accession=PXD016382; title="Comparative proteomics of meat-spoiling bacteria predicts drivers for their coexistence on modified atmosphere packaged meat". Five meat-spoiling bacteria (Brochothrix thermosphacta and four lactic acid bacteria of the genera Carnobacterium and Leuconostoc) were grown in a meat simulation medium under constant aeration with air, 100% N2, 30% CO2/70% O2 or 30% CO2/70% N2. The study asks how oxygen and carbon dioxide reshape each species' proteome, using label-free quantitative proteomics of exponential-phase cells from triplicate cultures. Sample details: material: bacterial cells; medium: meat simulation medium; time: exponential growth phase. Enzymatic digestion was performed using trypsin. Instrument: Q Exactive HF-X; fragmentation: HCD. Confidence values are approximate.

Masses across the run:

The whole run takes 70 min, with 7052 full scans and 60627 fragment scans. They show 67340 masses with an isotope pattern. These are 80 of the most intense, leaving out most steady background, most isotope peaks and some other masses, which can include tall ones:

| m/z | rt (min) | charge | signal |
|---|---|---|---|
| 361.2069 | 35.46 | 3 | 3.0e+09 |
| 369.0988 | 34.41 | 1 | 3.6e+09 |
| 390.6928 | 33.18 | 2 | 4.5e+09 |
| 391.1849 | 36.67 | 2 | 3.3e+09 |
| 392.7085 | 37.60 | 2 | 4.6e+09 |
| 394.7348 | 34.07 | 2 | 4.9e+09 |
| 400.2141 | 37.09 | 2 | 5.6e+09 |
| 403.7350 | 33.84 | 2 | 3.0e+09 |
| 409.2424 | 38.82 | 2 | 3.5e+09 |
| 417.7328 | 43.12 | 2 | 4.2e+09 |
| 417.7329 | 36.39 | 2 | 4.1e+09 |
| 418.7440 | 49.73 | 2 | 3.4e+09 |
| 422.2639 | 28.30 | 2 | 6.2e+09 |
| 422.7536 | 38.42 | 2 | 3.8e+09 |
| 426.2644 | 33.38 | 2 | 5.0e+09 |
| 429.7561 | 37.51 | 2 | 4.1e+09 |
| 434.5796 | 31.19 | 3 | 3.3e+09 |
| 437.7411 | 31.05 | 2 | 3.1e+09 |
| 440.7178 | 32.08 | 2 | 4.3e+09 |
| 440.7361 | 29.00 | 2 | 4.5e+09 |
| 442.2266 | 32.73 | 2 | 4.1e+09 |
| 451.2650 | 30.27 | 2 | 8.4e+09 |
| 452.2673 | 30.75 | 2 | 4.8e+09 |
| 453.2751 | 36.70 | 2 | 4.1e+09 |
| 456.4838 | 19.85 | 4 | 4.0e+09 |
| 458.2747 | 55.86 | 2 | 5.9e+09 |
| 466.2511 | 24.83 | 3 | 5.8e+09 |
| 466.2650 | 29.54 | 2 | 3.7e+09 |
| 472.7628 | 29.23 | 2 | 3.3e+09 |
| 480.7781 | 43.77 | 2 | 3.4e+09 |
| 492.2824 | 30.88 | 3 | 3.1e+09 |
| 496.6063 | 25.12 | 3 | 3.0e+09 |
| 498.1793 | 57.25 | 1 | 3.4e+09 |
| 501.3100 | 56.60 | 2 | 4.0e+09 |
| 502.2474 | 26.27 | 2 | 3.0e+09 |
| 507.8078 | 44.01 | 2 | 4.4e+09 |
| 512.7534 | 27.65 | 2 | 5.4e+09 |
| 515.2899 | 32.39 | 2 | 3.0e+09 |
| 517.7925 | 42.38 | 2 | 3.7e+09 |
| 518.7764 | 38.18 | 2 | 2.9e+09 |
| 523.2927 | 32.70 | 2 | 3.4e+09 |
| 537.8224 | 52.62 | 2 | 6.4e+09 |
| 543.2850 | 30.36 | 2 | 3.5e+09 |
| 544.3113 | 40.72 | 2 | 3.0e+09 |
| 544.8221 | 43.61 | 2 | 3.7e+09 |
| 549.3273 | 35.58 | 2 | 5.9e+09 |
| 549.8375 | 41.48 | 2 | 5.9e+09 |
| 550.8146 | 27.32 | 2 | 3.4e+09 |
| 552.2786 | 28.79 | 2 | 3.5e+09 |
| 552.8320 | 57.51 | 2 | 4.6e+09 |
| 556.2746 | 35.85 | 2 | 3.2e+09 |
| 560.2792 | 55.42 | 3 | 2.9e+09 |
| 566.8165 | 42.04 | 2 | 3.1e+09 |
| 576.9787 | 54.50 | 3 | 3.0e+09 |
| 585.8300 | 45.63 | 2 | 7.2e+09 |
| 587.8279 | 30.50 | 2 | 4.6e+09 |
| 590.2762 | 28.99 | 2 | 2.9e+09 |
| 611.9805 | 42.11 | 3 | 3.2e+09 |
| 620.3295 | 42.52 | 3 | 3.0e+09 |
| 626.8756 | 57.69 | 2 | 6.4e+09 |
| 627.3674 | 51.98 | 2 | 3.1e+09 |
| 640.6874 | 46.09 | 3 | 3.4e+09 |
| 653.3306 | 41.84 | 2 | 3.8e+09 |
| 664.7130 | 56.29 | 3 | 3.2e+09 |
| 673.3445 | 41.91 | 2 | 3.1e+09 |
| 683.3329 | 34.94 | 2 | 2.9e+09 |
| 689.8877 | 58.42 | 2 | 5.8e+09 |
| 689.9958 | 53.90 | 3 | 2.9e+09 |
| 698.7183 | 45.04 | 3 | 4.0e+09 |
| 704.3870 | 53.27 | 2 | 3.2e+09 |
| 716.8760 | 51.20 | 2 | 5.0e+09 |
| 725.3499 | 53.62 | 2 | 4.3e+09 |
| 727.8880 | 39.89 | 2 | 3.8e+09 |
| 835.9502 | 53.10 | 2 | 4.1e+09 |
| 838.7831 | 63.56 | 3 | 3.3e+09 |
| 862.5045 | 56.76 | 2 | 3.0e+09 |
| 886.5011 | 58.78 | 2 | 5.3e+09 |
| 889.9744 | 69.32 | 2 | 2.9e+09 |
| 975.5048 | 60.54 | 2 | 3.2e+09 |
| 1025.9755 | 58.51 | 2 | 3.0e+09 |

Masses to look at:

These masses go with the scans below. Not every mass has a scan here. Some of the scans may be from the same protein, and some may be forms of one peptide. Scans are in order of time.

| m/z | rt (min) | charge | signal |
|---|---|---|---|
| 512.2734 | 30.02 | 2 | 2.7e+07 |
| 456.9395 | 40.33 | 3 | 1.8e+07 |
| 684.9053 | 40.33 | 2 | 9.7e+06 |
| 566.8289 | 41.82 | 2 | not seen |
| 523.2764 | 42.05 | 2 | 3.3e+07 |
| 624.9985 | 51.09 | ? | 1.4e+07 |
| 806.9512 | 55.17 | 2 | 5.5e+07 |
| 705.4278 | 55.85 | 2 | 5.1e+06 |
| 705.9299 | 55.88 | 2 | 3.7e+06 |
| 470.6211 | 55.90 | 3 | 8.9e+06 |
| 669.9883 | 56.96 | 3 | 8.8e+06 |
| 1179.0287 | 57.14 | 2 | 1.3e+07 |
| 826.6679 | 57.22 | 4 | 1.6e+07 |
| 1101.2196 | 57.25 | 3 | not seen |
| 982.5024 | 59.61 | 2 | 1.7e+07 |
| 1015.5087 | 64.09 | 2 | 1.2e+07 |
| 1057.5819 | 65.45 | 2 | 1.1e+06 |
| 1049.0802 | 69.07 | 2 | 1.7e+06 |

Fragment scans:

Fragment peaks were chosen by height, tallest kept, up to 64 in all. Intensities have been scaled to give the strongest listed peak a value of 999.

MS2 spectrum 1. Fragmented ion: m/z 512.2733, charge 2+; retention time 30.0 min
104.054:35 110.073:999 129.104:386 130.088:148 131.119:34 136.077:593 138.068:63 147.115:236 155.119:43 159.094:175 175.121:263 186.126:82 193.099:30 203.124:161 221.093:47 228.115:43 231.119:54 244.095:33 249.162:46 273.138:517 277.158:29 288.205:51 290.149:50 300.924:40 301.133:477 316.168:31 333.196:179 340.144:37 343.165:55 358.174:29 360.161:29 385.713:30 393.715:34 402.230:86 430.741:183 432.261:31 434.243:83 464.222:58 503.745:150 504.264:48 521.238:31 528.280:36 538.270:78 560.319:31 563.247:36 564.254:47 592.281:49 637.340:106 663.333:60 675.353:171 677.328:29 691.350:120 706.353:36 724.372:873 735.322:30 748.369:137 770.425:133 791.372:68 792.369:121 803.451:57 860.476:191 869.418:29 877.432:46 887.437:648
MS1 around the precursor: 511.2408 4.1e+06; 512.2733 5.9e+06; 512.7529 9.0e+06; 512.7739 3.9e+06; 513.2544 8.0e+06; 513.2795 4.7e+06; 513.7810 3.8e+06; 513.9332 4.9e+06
Rank 1: YGKDQVWK
Match confidence: firm
Source protein: Probable GTP-binding protein EngB (yihA, A0AB35FYM5)
Labelled peaks: 147.115 y1; 333.196 y2; 432.261 y3; 675.353 y5; 803.451 y6; 402.230 y6²⁺; 860.476 y7; 430.741 y7²⁺; 221.093 b2; 464.222 b4; 592.281 b5; 691.350 b6; 877.432 b7; 129.104 y1-H2O; 130.088 y1-NH3; 316.168 y2-NH3; 393.715 y6-NH3²⁺; 193.099 a2; 343.165 int(DQV); 136.077 Y immonium; 159.094 W immonium
Likely co-fragmented peptide: HYSVYAER/2 at m/z 512.75, with 175.121 y1; 301.133 b2; 538.270 y4; 637.340 y5; 724.372 y6; 887.437 y7

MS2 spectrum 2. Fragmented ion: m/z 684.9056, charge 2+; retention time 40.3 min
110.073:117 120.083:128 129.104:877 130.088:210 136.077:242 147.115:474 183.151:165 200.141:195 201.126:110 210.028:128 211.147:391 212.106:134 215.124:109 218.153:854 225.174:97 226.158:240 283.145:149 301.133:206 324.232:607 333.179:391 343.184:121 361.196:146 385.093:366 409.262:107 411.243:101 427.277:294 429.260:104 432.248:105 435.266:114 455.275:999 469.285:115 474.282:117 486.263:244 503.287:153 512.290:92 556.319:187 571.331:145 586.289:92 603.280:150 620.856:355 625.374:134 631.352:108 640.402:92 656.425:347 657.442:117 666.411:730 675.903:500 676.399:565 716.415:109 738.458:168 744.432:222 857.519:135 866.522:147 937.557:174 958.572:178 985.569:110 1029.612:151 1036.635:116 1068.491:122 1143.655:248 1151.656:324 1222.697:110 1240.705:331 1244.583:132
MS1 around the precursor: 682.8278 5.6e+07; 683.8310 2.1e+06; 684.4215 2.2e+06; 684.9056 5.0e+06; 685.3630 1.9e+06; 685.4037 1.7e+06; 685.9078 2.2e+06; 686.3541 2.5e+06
Rank 1: KPNATILQAVDAK
Match confidence: firm
Source protein: Nucleoside hydrolase (KII88_09260, A0AB35G1V9)
Labelled peaks: 147.115 y1; 218.153 y2; 333.179 y3; 432.248 y4; 503.287 y5; 631.352 y6; 744.432 y7; 857.519 y8; 429.260 y8²⁺; 958.572 y9; 1029.612 y10; 1143.655 y11; 1240.705 y12; 620.856 y12²⁺; 226.158 b2; 411.243 b4; 512.290 b5; 625.374 b6; 738.458 b7; 866.522 b8; 937.557 b9; 469.285 b9²⁺; 1036.635 b10; 1151.656 b11; 1222.697 b12; 129.104 y1-H2O; 130.088 y1-NH3; 200.141 y2-H2O; 201.126 y2-NH3; 486.263 y5-NH3; 675.903 prec-H2O²⁺; 676.399 prec-NH3²⁺; 212.106 int(PN); 283.145 int(PNA)

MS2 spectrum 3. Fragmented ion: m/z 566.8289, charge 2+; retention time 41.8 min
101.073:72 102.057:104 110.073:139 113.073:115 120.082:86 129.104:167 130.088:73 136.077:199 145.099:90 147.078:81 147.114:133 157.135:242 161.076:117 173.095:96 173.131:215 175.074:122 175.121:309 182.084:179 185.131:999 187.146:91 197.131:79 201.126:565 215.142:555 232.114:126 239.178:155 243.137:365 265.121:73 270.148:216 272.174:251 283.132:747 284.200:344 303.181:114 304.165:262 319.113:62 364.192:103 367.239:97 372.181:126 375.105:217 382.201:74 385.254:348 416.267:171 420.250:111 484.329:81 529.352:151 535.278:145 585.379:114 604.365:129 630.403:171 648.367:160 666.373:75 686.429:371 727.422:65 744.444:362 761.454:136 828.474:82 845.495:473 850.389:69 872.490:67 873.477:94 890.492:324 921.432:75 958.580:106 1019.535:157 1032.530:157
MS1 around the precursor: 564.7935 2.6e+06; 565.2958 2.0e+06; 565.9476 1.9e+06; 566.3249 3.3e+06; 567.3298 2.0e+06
Rank 1: SSLTNTLIQR
Match confidence: firm
Source protein: Probable GTP-binding protein EngB (yihA, A0AB35FYM5)
Labelled peaks: 175.121 y1; 303.181 y2; 416.267 y3; 529.352 y4; 630.403 y5; 744.444 y6; 845.495 y7; 958.580 y8; 175.074 b2; 727.422 y6-NH3; 828.474 y7-NH3; 270.148 b3-H2O; 147.078 a2; 101.073 Q immonium
Likely co-fragmented peptide: IEELLDTTAK/2 at m/z 566.82, with 147.114 y1; 243.137 b2; 372.181 b3; 420.250 y4; 535.278 y5; 648.367 y6; 761.454 y7; 890.492 y8; 1019.535 y9

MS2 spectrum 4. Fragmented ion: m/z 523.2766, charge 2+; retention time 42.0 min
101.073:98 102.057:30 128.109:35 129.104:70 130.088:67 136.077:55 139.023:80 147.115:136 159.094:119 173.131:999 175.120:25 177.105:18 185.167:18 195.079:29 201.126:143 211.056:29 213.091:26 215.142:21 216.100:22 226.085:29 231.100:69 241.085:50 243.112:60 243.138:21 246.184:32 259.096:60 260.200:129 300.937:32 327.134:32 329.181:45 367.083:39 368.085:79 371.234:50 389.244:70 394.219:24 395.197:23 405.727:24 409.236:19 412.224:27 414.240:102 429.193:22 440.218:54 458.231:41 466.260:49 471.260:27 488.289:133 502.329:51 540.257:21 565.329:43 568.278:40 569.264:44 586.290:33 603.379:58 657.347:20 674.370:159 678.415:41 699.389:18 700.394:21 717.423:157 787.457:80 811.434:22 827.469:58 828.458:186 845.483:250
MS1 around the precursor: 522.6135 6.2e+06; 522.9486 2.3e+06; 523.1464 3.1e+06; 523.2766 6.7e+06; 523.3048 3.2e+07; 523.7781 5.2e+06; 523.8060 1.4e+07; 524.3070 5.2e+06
Rank 1: EELWNQVK
Match confidence: firm
Source protein: Chromosomal replication initiator protein DnaA (dnaA, A0AB35FZ27)
Labelled peaks: 147.115 y1; 246.184 y2; 488.289 y4; 674.370 y5; 787.457 y6; 259.096 b2; 129.104 y1-H2O; 130.088 y1-NH3; 471.260 y4-NH3; 657.347 y5-NH3; 241.085 b2-H2O; 540.257 b4-H2O; 102.057 a1; 231.100 a2; 429.193 int(WNQ); 101.073 Q immonium; 159.094 W immonium
Likely co-fragmented peptide: SIQNTLEIK/2 at m/z 523.30, with 201.126 b2; 260.200 y2; 389.244 y3; 502.329 y4; 603.379 y5; 717.423 y6; 845.483 y7

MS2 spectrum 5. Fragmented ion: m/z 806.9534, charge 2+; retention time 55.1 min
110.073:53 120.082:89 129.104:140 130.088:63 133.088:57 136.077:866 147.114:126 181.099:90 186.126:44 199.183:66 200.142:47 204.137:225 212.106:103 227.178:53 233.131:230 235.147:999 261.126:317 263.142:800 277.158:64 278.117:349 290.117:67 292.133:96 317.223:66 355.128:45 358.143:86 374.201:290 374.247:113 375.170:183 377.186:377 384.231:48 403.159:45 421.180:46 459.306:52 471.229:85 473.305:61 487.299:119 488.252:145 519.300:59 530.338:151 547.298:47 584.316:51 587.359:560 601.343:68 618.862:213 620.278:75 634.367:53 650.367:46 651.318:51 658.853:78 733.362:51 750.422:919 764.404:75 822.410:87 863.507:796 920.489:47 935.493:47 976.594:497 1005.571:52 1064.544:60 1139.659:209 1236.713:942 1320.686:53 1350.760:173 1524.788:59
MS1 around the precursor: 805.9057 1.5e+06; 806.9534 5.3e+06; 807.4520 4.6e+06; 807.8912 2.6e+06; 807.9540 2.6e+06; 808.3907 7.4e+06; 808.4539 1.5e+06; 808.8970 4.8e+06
Rank 1: VYNPYLIYGGVGLGK
Match confidence: firm
Source protein: Chromosomal replication initiator protein DnaA (dnaA, A0AB35FZ27)
Labelled peaks: 147.114 y1; 204.137 y2; 317.223 y3; 374.247 y4; 530.338 y6; 587.359 y7; 750.422 y8; 863.507 y9; 976.594 y10; 1139.659 y11; 1236.713 y12; 618.862 y12²⁺; 1350.760 y13; 263.142 b2; 377.186 b3; 129.104 y1-H2O; 130.088 y1-NH3; 186.126 y2-H2O; 620.278 b5-NH3; 733.362 b6-NH3; 235.147 a2; 199.183 int(LI-CO); 212.106 int(NP); 227.178 int(LI); 233.131 int(PY-CO); 261.126 int(PY); 277.158 int(YL); 278.117 int(YN); 375.170 int(YNP); 487.299 int(PYLI); 650.367 int(PYLIY); 136.077 Y immonium

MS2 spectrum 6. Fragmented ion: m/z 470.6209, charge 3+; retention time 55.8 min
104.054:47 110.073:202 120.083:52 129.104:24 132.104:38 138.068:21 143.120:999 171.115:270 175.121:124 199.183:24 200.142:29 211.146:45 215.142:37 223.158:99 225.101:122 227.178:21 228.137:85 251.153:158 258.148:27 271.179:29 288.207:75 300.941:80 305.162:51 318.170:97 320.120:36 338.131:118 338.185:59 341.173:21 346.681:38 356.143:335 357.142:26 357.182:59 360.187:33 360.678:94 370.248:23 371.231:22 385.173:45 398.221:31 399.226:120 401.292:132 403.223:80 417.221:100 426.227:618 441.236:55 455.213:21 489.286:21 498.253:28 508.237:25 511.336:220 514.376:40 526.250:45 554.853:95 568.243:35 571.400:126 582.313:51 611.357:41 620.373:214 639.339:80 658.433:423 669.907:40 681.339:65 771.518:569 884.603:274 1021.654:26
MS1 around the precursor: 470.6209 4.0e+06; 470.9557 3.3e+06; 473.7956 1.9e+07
Rank 1: AVMSHIISGLLIR
Match confidence: firm
Source protein: Nucleoside hydrolase (KII88_09260, A0AB35G1V9)
Labelled peaks: 175.121 y1; 288.207 y2; 401.292 y3; 514.376 y4; 571.400 y5; 658.433 y6; 771.518 y7; 884.603 y8; 511.336 y9²⁺; 554.853 y10²⁺; 620.373 y11²⁺; 669.907 y12²⁺; 171.115 b2; 526.250 b5; 639.339 b6; 271.179 y2-NH3; 508.237 b5-H2O; 143.120 a2; 498.253 a5; 199.183 int(II-CO); 223.158 int(HI-CO); 225.101 int(SH); 227.178 int(II); 251.153 int(HI); 258.148 int(ISG); 338.131 int(MSH-H2O); 338.185 int(SHI); 356.143 int(MSH); 371.231 int(IISG); 455.213 int(VMSH); 104.054 M immonium; 110.073 H immonium

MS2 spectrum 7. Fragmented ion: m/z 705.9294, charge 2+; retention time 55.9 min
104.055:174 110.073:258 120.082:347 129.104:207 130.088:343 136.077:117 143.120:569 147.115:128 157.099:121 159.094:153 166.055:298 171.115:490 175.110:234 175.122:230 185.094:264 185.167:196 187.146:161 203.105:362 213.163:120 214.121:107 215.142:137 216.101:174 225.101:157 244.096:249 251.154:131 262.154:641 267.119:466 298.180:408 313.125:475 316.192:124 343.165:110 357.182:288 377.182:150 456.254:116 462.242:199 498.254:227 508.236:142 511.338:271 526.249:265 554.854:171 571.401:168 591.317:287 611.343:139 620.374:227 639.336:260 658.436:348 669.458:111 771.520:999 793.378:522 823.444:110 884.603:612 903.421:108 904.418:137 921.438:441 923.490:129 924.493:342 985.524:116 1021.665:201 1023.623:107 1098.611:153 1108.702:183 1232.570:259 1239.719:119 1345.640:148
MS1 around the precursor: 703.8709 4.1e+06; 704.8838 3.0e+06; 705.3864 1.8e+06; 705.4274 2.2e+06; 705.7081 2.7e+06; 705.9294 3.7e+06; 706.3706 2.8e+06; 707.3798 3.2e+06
Rank 1: AVMSHIISGLLIR at M+1
Match confidence: firm
Source protein: Nucleoside hydrolase (KII88_09260, A0AB35G1V9)
Labelled peaks: 175.122 y1; 571.401 y5; 658.436 y6; 771.520 y7; 884.603 y8; 1021.665 y9; 511.338 y9²⁺; 1108.702 y10; 554.854 y10²⁺; 620.374 y11²⁺; 171.115 b2; 526.249 b5; 639.336 b6; 508.236 b5-H2O; 143.120 a2; 498.254 a5; 611.343 a6; 104.055 M immonium; 110.073 H immonium

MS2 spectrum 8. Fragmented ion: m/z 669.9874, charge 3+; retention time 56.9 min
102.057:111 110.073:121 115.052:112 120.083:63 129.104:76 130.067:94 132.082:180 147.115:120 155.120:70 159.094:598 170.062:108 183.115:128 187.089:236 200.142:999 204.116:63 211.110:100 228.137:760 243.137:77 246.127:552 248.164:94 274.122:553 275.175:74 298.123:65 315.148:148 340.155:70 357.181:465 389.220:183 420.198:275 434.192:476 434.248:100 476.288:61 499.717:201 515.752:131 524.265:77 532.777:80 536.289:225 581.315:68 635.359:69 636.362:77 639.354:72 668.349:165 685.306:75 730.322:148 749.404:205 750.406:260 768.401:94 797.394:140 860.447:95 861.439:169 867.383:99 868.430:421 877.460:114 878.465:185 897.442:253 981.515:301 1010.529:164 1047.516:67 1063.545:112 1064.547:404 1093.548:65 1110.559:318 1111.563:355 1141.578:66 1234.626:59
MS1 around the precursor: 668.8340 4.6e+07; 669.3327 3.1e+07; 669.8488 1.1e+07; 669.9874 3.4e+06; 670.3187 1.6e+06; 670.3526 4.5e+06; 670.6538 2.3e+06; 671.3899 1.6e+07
Rank 1: (pyro)-QREEFGHMIEEYITSR
Match confidence: good
Source protein: Probable GTP-binding protein EngB (yihA, A0AB35FYM5)
Labelled peaks: 476.288 y4; 639.354 y5; 768.401 y6; 897.442 y7; 1010.529 y8; 1141.578 y9; 730.322 b6; 867.383 b7; 434.192 b7²⁺; 499.717 b8²⁺; 685.306 b11²⁺; 797.394 y13-H2O²⁺; 102.057 E immonium; 110.073 H immonium; 120.083 F immonium
Likely co-fragmented peptide: NLEIAESFWTK/2 at m/z 669.35, with 147.115 y1; 228.137 b2; 248.164 y2; 357.181 b3; 434.248 y3; 581.315 y4; 668.349 y5; 868.430 y7; 981.515 y8; 1110.559 y9

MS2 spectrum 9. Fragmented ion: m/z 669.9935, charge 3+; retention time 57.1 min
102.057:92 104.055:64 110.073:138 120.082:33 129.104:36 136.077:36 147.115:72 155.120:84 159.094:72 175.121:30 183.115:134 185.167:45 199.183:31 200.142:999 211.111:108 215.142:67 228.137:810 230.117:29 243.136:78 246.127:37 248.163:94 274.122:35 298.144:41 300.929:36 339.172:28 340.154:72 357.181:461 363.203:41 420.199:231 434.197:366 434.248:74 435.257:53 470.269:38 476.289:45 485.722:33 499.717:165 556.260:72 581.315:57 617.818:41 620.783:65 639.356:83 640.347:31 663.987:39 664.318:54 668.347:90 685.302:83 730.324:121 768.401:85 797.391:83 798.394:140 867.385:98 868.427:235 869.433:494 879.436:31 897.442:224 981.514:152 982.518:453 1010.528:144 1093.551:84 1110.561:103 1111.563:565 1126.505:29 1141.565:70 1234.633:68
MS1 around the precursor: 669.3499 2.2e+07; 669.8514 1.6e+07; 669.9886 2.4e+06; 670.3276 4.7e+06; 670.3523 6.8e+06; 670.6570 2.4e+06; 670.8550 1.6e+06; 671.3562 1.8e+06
Same precursor as scan 8 and at about the same time. Recurring here: that scan's b8²⁺, b11²⁺, y4, y5, y6, y7, y8 and y9.
Rank 1: (pyro)-QREEFGHMIEEYITSR
Match confidence: good
Source protein: Probable GTP-binding protein EngB (yihA, A0AB35FYM5)
Labelled peaks: 175.121 y1; 363.203 y3; 476.289 y4; 639.356 y5; 768.401 y6; 897.442 y7; 1010.528 y8; 1141.565 y9; 730.324 b6; 867.385 b7; 434.197 b7²⁺; 499.717 b8²⁺; 556.260 b9²⁺; 620.783 b10²⁺; 685.302 b11²⁺; 879.436 y7-H2O; 663.987 prec-H2O³⁺; 664.318 prec-NH3³⁺; 102.057 E immonium; 104.055 M immonium; 110.073 H immonium; 120.082 F immonium; 136.077 Y immonium
Likely co-fragmented peptide: NLEIAESFWTK/2 at m/z 669.35, with 147.115 y1; 228.137 b2; 248.163 y2; 357.181 b3; 434.248 y3; 470.269 b4; 581.315 y4; 668.347 y5; 797.391 y6; 868.427 y7; 981.514 y8; 1110.561 y9

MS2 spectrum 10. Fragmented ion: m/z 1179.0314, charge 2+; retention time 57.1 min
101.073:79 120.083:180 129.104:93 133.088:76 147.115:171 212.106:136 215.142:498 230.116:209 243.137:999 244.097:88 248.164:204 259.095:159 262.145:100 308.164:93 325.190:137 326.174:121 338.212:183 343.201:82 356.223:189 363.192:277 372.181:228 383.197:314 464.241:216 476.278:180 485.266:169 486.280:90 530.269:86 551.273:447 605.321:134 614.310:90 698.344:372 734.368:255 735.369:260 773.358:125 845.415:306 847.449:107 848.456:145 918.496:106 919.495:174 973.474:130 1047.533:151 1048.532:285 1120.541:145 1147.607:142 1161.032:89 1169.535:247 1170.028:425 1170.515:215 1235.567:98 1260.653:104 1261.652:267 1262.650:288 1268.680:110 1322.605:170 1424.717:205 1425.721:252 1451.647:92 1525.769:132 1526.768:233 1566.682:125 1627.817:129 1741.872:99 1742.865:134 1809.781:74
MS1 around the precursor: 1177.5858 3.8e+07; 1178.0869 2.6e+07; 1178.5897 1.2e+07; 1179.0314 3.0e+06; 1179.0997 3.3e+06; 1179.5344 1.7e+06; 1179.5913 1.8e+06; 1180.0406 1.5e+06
Rank 1: QTLGFNEDESDFQFFSSETK at M+1
Match confidence: good
Not ruled out: QTLGFDEDESDFQFFSSETK - speculative
Source protein: Probable GTP-binding protein EngB (yihA, A0AB35FYM5)
Labelled peaks for the first candidate: 147.115 y1; 248.164 y2; 464.241 y4; 551.273 y5; 698.344 y6; 845.415 y7; 973.474 y8; 1120.541 y9; 1235.567 y10; 1322.605 y11; 1451.647 y12; 1566.682 y13; 1809.781 y15; 230.116 b2; 343.201 b3; 129.104 y1-H2O; 212.106 b2-H2O; 325.190 b3-H2O; 326.174 b3-NH3; 383.197 b4-NH3; 530.269 b5-NH3; 773.358 b7-NH3; 101.073 a1; 1169.535 prec-H2O²⁺; 1170.028 prec-NH3²⁺; 120.083 F immonium

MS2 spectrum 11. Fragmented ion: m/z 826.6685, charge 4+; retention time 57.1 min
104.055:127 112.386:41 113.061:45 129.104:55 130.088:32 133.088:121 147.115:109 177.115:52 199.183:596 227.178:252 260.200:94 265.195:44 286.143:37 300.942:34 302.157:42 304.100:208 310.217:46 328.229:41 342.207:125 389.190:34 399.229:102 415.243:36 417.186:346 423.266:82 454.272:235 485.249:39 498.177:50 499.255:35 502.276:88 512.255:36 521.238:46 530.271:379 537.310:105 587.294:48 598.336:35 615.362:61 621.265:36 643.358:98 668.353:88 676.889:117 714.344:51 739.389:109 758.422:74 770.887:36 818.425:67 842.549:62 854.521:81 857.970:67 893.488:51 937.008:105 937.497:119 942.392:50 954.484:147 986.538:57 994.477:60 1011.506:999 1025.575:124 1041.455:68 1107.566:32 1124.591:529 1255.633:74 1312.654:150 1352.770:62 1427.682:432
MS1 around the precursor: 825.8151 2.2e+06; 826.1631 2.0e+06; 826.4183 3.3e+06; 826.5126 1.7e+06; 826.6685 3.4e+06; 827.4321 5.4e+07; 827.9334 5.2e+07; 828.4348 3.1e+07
Rank 1: MDVHNVDMVMSAVSAAQYPTDGKPEIALVGR at M+2
Match confidence: good
Source protein: Probable GTP-binding protein EngB (yihA, A0AB35FYM5)
Labelled peaks: 854.521 y8; 1352.770 y13; 676.889 y13²⁺; 758.422 y14²⁺; 857.970 y16²⁺; 893.488 y17²⁺; 937.008 y18²⁺; 986.538 y19²⁺; 942.392 b8; 1041.455 b9; 521.238 b9²⁺; 621.265 b11-H2O²⁺; 104.055 M immonium

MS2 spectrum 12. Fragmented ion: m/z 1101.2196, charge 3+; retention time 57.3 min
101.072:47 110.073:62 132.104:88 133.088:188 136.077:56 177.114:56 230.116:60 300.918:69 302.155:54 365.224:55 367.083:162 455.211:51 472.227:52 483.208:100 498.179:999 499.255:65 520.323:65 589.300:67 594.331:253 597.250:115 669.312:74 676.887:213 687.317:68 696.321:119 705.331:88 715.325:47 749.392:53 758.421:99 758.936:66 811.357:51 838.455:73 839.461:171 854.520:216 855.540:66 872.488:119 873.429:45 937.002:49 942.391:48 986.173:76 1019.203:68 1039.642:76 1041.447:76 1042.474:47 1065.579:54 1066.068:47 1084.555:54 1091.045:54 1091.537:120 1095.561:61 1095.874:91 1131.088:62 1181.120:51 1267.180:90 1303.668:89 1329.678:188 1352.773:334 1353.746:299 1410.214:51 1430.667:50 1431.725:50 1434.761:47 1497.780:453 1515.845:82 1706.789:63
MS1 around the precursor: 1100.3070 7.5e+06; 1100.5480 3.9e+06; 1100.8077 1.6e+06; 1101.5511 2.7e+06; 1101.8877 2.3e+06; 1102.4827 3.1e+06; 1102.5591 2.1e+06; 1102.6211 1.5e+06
Rank 1: MDVHNVDMVMSAVSAAQYPTDGKPEIALVGR
Match confidence: good
Source protein: Probable GTP-binding protein EngB (yihA, A0AB35FYM5)
Labelled peaks: 854.520 y8; 1039.642 y10; 520.323 y10²⁺; 1352.773 y13; 676.887 y13²⁺; 1515.845 y14; 758.421 y14²⁺; 937.002 y18²⁺; 1065.579 y21²⁺; 1131.088 y22²⁺; 1303.668 y25²⁺; 1410.214 y27²⁺; 986.173 y28³⁺; 483.208 b4; 597.250 b5; 696.321 b6; 811.357 b7; 942.391 b8; 1041.447 b9; 715.325 b13²⁺; 455.211 a4; 230.116 int(SAA); 499.255 int(PTDGK); 101.072 Q immonium; 110.073 H immonium; 136.077 Y immonium

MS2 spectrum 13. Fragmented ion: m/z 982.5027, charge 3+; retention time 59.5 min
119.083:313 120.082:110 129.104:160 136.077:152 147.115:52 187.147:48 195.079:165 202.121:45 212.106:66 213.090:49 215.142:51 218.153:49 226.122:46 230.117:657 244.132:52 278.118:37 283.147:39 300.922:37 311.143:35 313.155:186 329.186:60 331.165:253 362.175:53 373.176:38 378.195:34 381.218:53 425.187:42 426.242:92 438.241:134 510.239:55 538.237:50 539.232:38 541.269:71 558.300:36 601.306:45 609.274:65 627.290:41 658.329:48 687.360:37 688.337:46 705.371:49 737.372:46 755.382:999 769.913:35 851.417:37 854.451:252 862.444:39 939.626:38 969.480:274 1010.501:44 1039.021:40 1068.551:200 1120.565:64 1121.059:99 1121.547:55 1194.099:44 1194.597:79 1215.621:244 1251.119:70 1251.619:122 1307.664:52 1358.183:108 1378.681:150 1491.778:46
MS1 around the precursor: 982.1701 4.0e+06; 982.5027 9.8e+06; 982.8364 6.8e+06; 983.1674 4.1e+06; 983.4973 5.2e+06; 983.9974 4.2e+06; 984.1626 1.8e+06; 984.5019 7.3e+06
Rank 1: TQTLNFYNVEDKLYFVDVPGYGYAK at M+1
Match confidence: firm
Source protein: Probable GTP-binding protein EngB (yihA, A0AB35FYM5)
Labelled peaks: 147.115 y1; 218.153 y2; 381.218 y3; 438.241 y4; 601.306 y5; 658.329 y6; 755.382 y7; 378.195 y7²⁺; 854.451 y8; 969.480 y9; 1068.551 y10; 1215.621 y11; 1378.681 y12; 1491.778 y13; 1120.565 y19²⁺; 1194.099 y20²⁺; 1251.119 y21²⁺; 1307.664 y22²⁺; 1358.183 y23²⁺; 230.117 b2; 331.165 b3; 558.300 b5; 705.371 b6; 129.104 y1-H2O; 212.106 b2-H2O; 213.090 b2-NH3; 313.155 b3-H2O; 426.242 b4-H2O; 541.269 b5-NH3; 687.360 b6-H2O; 688.337 b6-NH3; 202.121 a2; 187.147 int(TL-CO); 215.142 int(TL); 244.132 int(DK); 278.118 int(YN); 283.147 int(FY-CO); 311.143 int(FY); 329.186 int(TLN); 362.175 int(FVD); 373.176 int(EDK); 425.187 int(NFY); 538.237 int(PGYGY); 539.232 int(NFYN); 609.274 int(PGYGYA); 120.082 F immonium; 136.077 Y immonium; 1121.059 y19²⁺ iso1; 1194.597 y20²⁺ iso1; 1251.619 y21²⁺ iso1

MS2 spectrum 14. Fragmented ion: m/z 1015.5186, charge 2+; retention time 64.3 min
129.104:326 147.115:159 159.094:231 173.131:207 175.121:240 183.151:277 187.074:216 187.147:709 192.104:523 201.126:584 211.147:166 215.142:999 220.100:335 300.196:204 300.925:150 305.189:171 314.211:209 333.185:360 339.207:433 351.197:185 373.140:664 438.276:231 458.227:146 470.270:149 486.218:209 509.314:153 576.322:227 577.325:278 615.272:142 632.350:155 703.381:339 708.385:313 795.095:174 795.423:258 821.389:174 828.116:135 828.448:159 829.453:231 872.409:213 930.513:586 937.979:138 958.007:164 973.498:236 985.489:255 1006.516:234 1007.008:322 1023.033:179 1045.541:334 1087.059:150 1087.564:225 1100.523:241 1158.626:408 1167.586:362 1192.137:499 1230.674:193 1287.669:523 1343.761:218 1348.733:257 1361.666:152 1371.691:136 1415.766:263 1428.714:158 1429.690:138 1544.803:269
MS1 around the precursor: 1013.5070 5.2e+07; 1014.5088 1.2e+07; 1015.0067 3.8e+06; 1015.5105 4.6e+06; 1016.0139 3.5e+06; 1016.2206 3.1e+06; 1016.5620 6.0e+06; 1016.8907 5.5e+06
Rank 1: DAADIEKELDNIATNLER
Match confidence: firm
Source protein: Nucleoside hydrolase (KII88_09260, A0AB35G1V9)
Labelled peaks: 175.121 y1; 632.350 y5; 703.381 y6; 930.513 y8; 1045.541 y9; 1158.626 y10; 1287.669 y11; 1415.766 y12; 708.385 y12²⁺; 1544.803 y13; 829.453 y14²⁺; 958.007 y17²⁺; 187.074 b2; 373.140 b4; 615.272 b6; 872.409 b8; 985.489 b9; 1100.523 b10; 1006.516 prec-H2O²⁺; 1007.008 prec-NH3²⁺; 458.227 int(TNLE)

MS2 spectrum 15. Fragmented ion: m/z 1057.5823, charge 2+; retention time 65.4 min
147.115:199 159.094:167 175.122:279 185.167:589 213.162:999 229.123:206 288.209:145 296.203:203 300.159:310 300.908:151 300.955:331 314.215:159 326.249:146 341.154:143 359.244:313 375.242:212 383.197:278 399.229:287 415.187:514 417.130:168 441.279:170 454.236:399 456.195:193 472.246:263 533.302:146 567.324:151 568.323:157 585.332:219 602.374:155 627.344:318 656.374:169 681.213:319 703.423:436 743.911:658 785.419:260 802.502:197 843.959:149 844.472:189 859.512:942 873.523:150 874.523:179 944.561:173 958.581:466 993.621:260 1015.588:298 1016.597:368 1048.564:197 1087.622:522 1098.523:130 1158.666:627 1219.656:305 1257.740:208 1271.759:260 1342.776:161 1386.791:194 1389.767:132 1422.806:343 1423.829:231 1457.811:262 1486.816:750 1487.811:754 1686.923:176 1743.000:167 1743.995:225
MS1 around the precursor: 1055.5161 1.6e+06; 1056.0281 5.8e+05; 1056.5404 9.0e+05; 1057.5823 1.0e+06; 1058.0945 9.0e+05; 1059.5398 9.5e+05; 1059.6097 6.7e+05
Rank 1: VIIDADPGIDDSLAM(ox)LVALR at M+1
Match confidence: good
Source protein: a variant or close relative of Nucleoside hydrolase (KII88_09260, A0AB35G1V9)
Labelled peaks: 175.122 y1; 288.209 y2; 359.244 y3; 1219.656 y11; 1389.767 y13; 1486.816 y14; 743.911 y14²⁺; 213.162 b2; 326.249 b3; 441.279 b4; 627.344 b6; 185.167 a2; 1048.564 prec-NH3²⁺; 300.159 int(IDA); 383.197 int(DPGI); 415.187 int(IDAD); 1487.811 y14 iso1

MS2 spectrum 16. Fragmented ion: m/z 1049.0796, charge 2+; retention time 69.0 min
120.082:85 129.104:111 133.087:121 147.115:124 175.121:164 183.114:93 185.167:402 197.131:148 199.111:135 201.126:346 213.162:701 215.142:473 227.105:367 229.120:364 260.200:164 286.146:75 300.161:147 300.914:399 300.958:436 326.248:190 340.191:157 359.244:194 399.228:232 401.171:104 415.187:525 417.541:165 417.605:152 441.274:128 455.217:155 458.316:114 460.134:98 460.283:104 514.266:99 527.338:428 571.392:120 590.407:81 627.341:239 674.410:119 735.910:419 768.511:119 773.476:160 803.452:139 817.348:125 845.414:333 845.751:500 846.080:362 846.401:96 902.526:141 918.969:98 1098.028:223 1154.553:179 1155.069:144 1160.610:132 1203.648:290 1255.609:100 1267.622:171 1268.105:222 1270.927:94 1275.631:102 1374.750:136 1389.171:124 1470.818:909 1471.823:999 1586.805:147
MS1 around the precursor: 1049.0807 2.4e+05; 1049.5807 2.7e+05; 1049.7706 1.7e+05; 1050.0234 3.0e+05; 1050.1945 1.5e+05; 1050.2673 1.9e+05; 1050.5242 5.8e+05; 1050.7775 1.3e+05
Rank 1: VIIDADPGIDDSLAMLVALR
Match confidence: firm
Source protein: a variant or close relative of Nucleoside hydrolase (KII88_09260, A0AB35G1V9)
Labelled peaks: 175.121 y1; 359.244 y3; 458.316 y4; 571.392 y5; 773.476 y7; 1203.648 y11; 1470.818 y14; 735.910 y14²⁺; 213.162 b2; 326.248 b3; 441.274 b4; 627.341 b6; 185.167 a2; 300.161 int(IDA); 401.171 int(GIDD); 415.187 int(IDAD); 1471.823 y14 iso1

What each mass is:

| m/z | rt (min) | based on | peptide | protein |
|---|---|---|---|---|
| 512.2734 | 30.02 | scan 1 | YGKDQVWK | yihA |
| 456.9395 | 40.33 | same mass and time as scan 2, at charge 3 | KPNATILQAVDAK | Nucleoside hydrolase (A0AB35G1V9) |
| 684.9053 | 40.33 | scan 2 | KPNATILQAVDAK | Nucleoside hydrolase (A0AB35G1V9) |
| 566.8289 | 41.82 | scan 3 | SSLTNTLIQR | yihA |
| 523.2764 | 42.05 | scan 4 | EELWNQVK | dnaA |
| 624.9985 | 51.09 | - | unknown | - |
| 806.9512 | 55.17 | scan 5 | VYNPYLIYGGVGLGK | dnaA |
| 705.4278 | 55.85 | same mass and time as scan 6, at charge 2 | AVMSHIISGLLIR | Nucleoside hydrolase (A0AB35G1V9) |
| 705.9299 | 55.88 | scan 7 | AVMSHIISGLLIR at M+1 | Nucleoside hydrolase (A0AB35G1V9) |
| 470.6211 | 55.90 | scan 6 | AVMSHIISGLLIR | Nucleoside hydrolase (A0AB35G1V9) |
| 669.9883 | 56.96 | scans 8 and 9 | (pyro)-QREEFGHMIEEYITSR | yihA |
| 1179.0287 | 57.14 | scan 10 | QTLGFNEDESDFQFFSSETK at M+1 | yihA |
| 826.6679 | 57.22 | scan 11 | MDVHNVDMVMSAVSAAQYPTDGKPEIALVGR at M+2 | yihA |
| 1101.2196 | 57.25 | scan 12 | MDVHNVDMVMSAVSAAQYPTDGKPEIALVGR | yihA |
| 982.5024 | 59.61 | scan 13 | TQTLNFYNVEDKLYFVDVPGYGYAK at M+1 | yihA |
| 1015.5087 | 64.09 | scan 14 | DAADIEKELDNIATNLER | Nucleoside hydrolase (A0AB35G1V9) |
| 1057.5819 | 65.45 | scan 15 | VIIDADPGIDDSLAM(ox)LVALR at M+1 | a variant or close relative of Nucleoside hydrolase (A0AB35G1V9) |
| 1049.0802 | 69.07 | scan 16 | VIIDADPGIDDSLAMLVALR | a variant or close relative of Nucleoside hydrolase (A0AB35G1V9) |

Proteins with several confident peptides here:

- Scans 1, 3, 8, 9, 10, 11, 12 and 13: 6 peptides of Probable GTP-binding protein EngB (yihA, A0AB35FYM5). These scans cover residues 1-31, 37-46, 59-83, 88-103 and 161-188 of its 194 residues.
- Scans 2, 6, 7, 14, 15 and 16: 4 peptides of Nucleoside hydrolase (KII88_09260, A0AB35G1V9) or of its close relatives.
- Scans 4 and 5: 2 peptides of Chromosomal replication initiator protein DnaA (dnaA, A0AB35FZ27). These scans cover residues 8-15 and 141-155 of its 448 residues.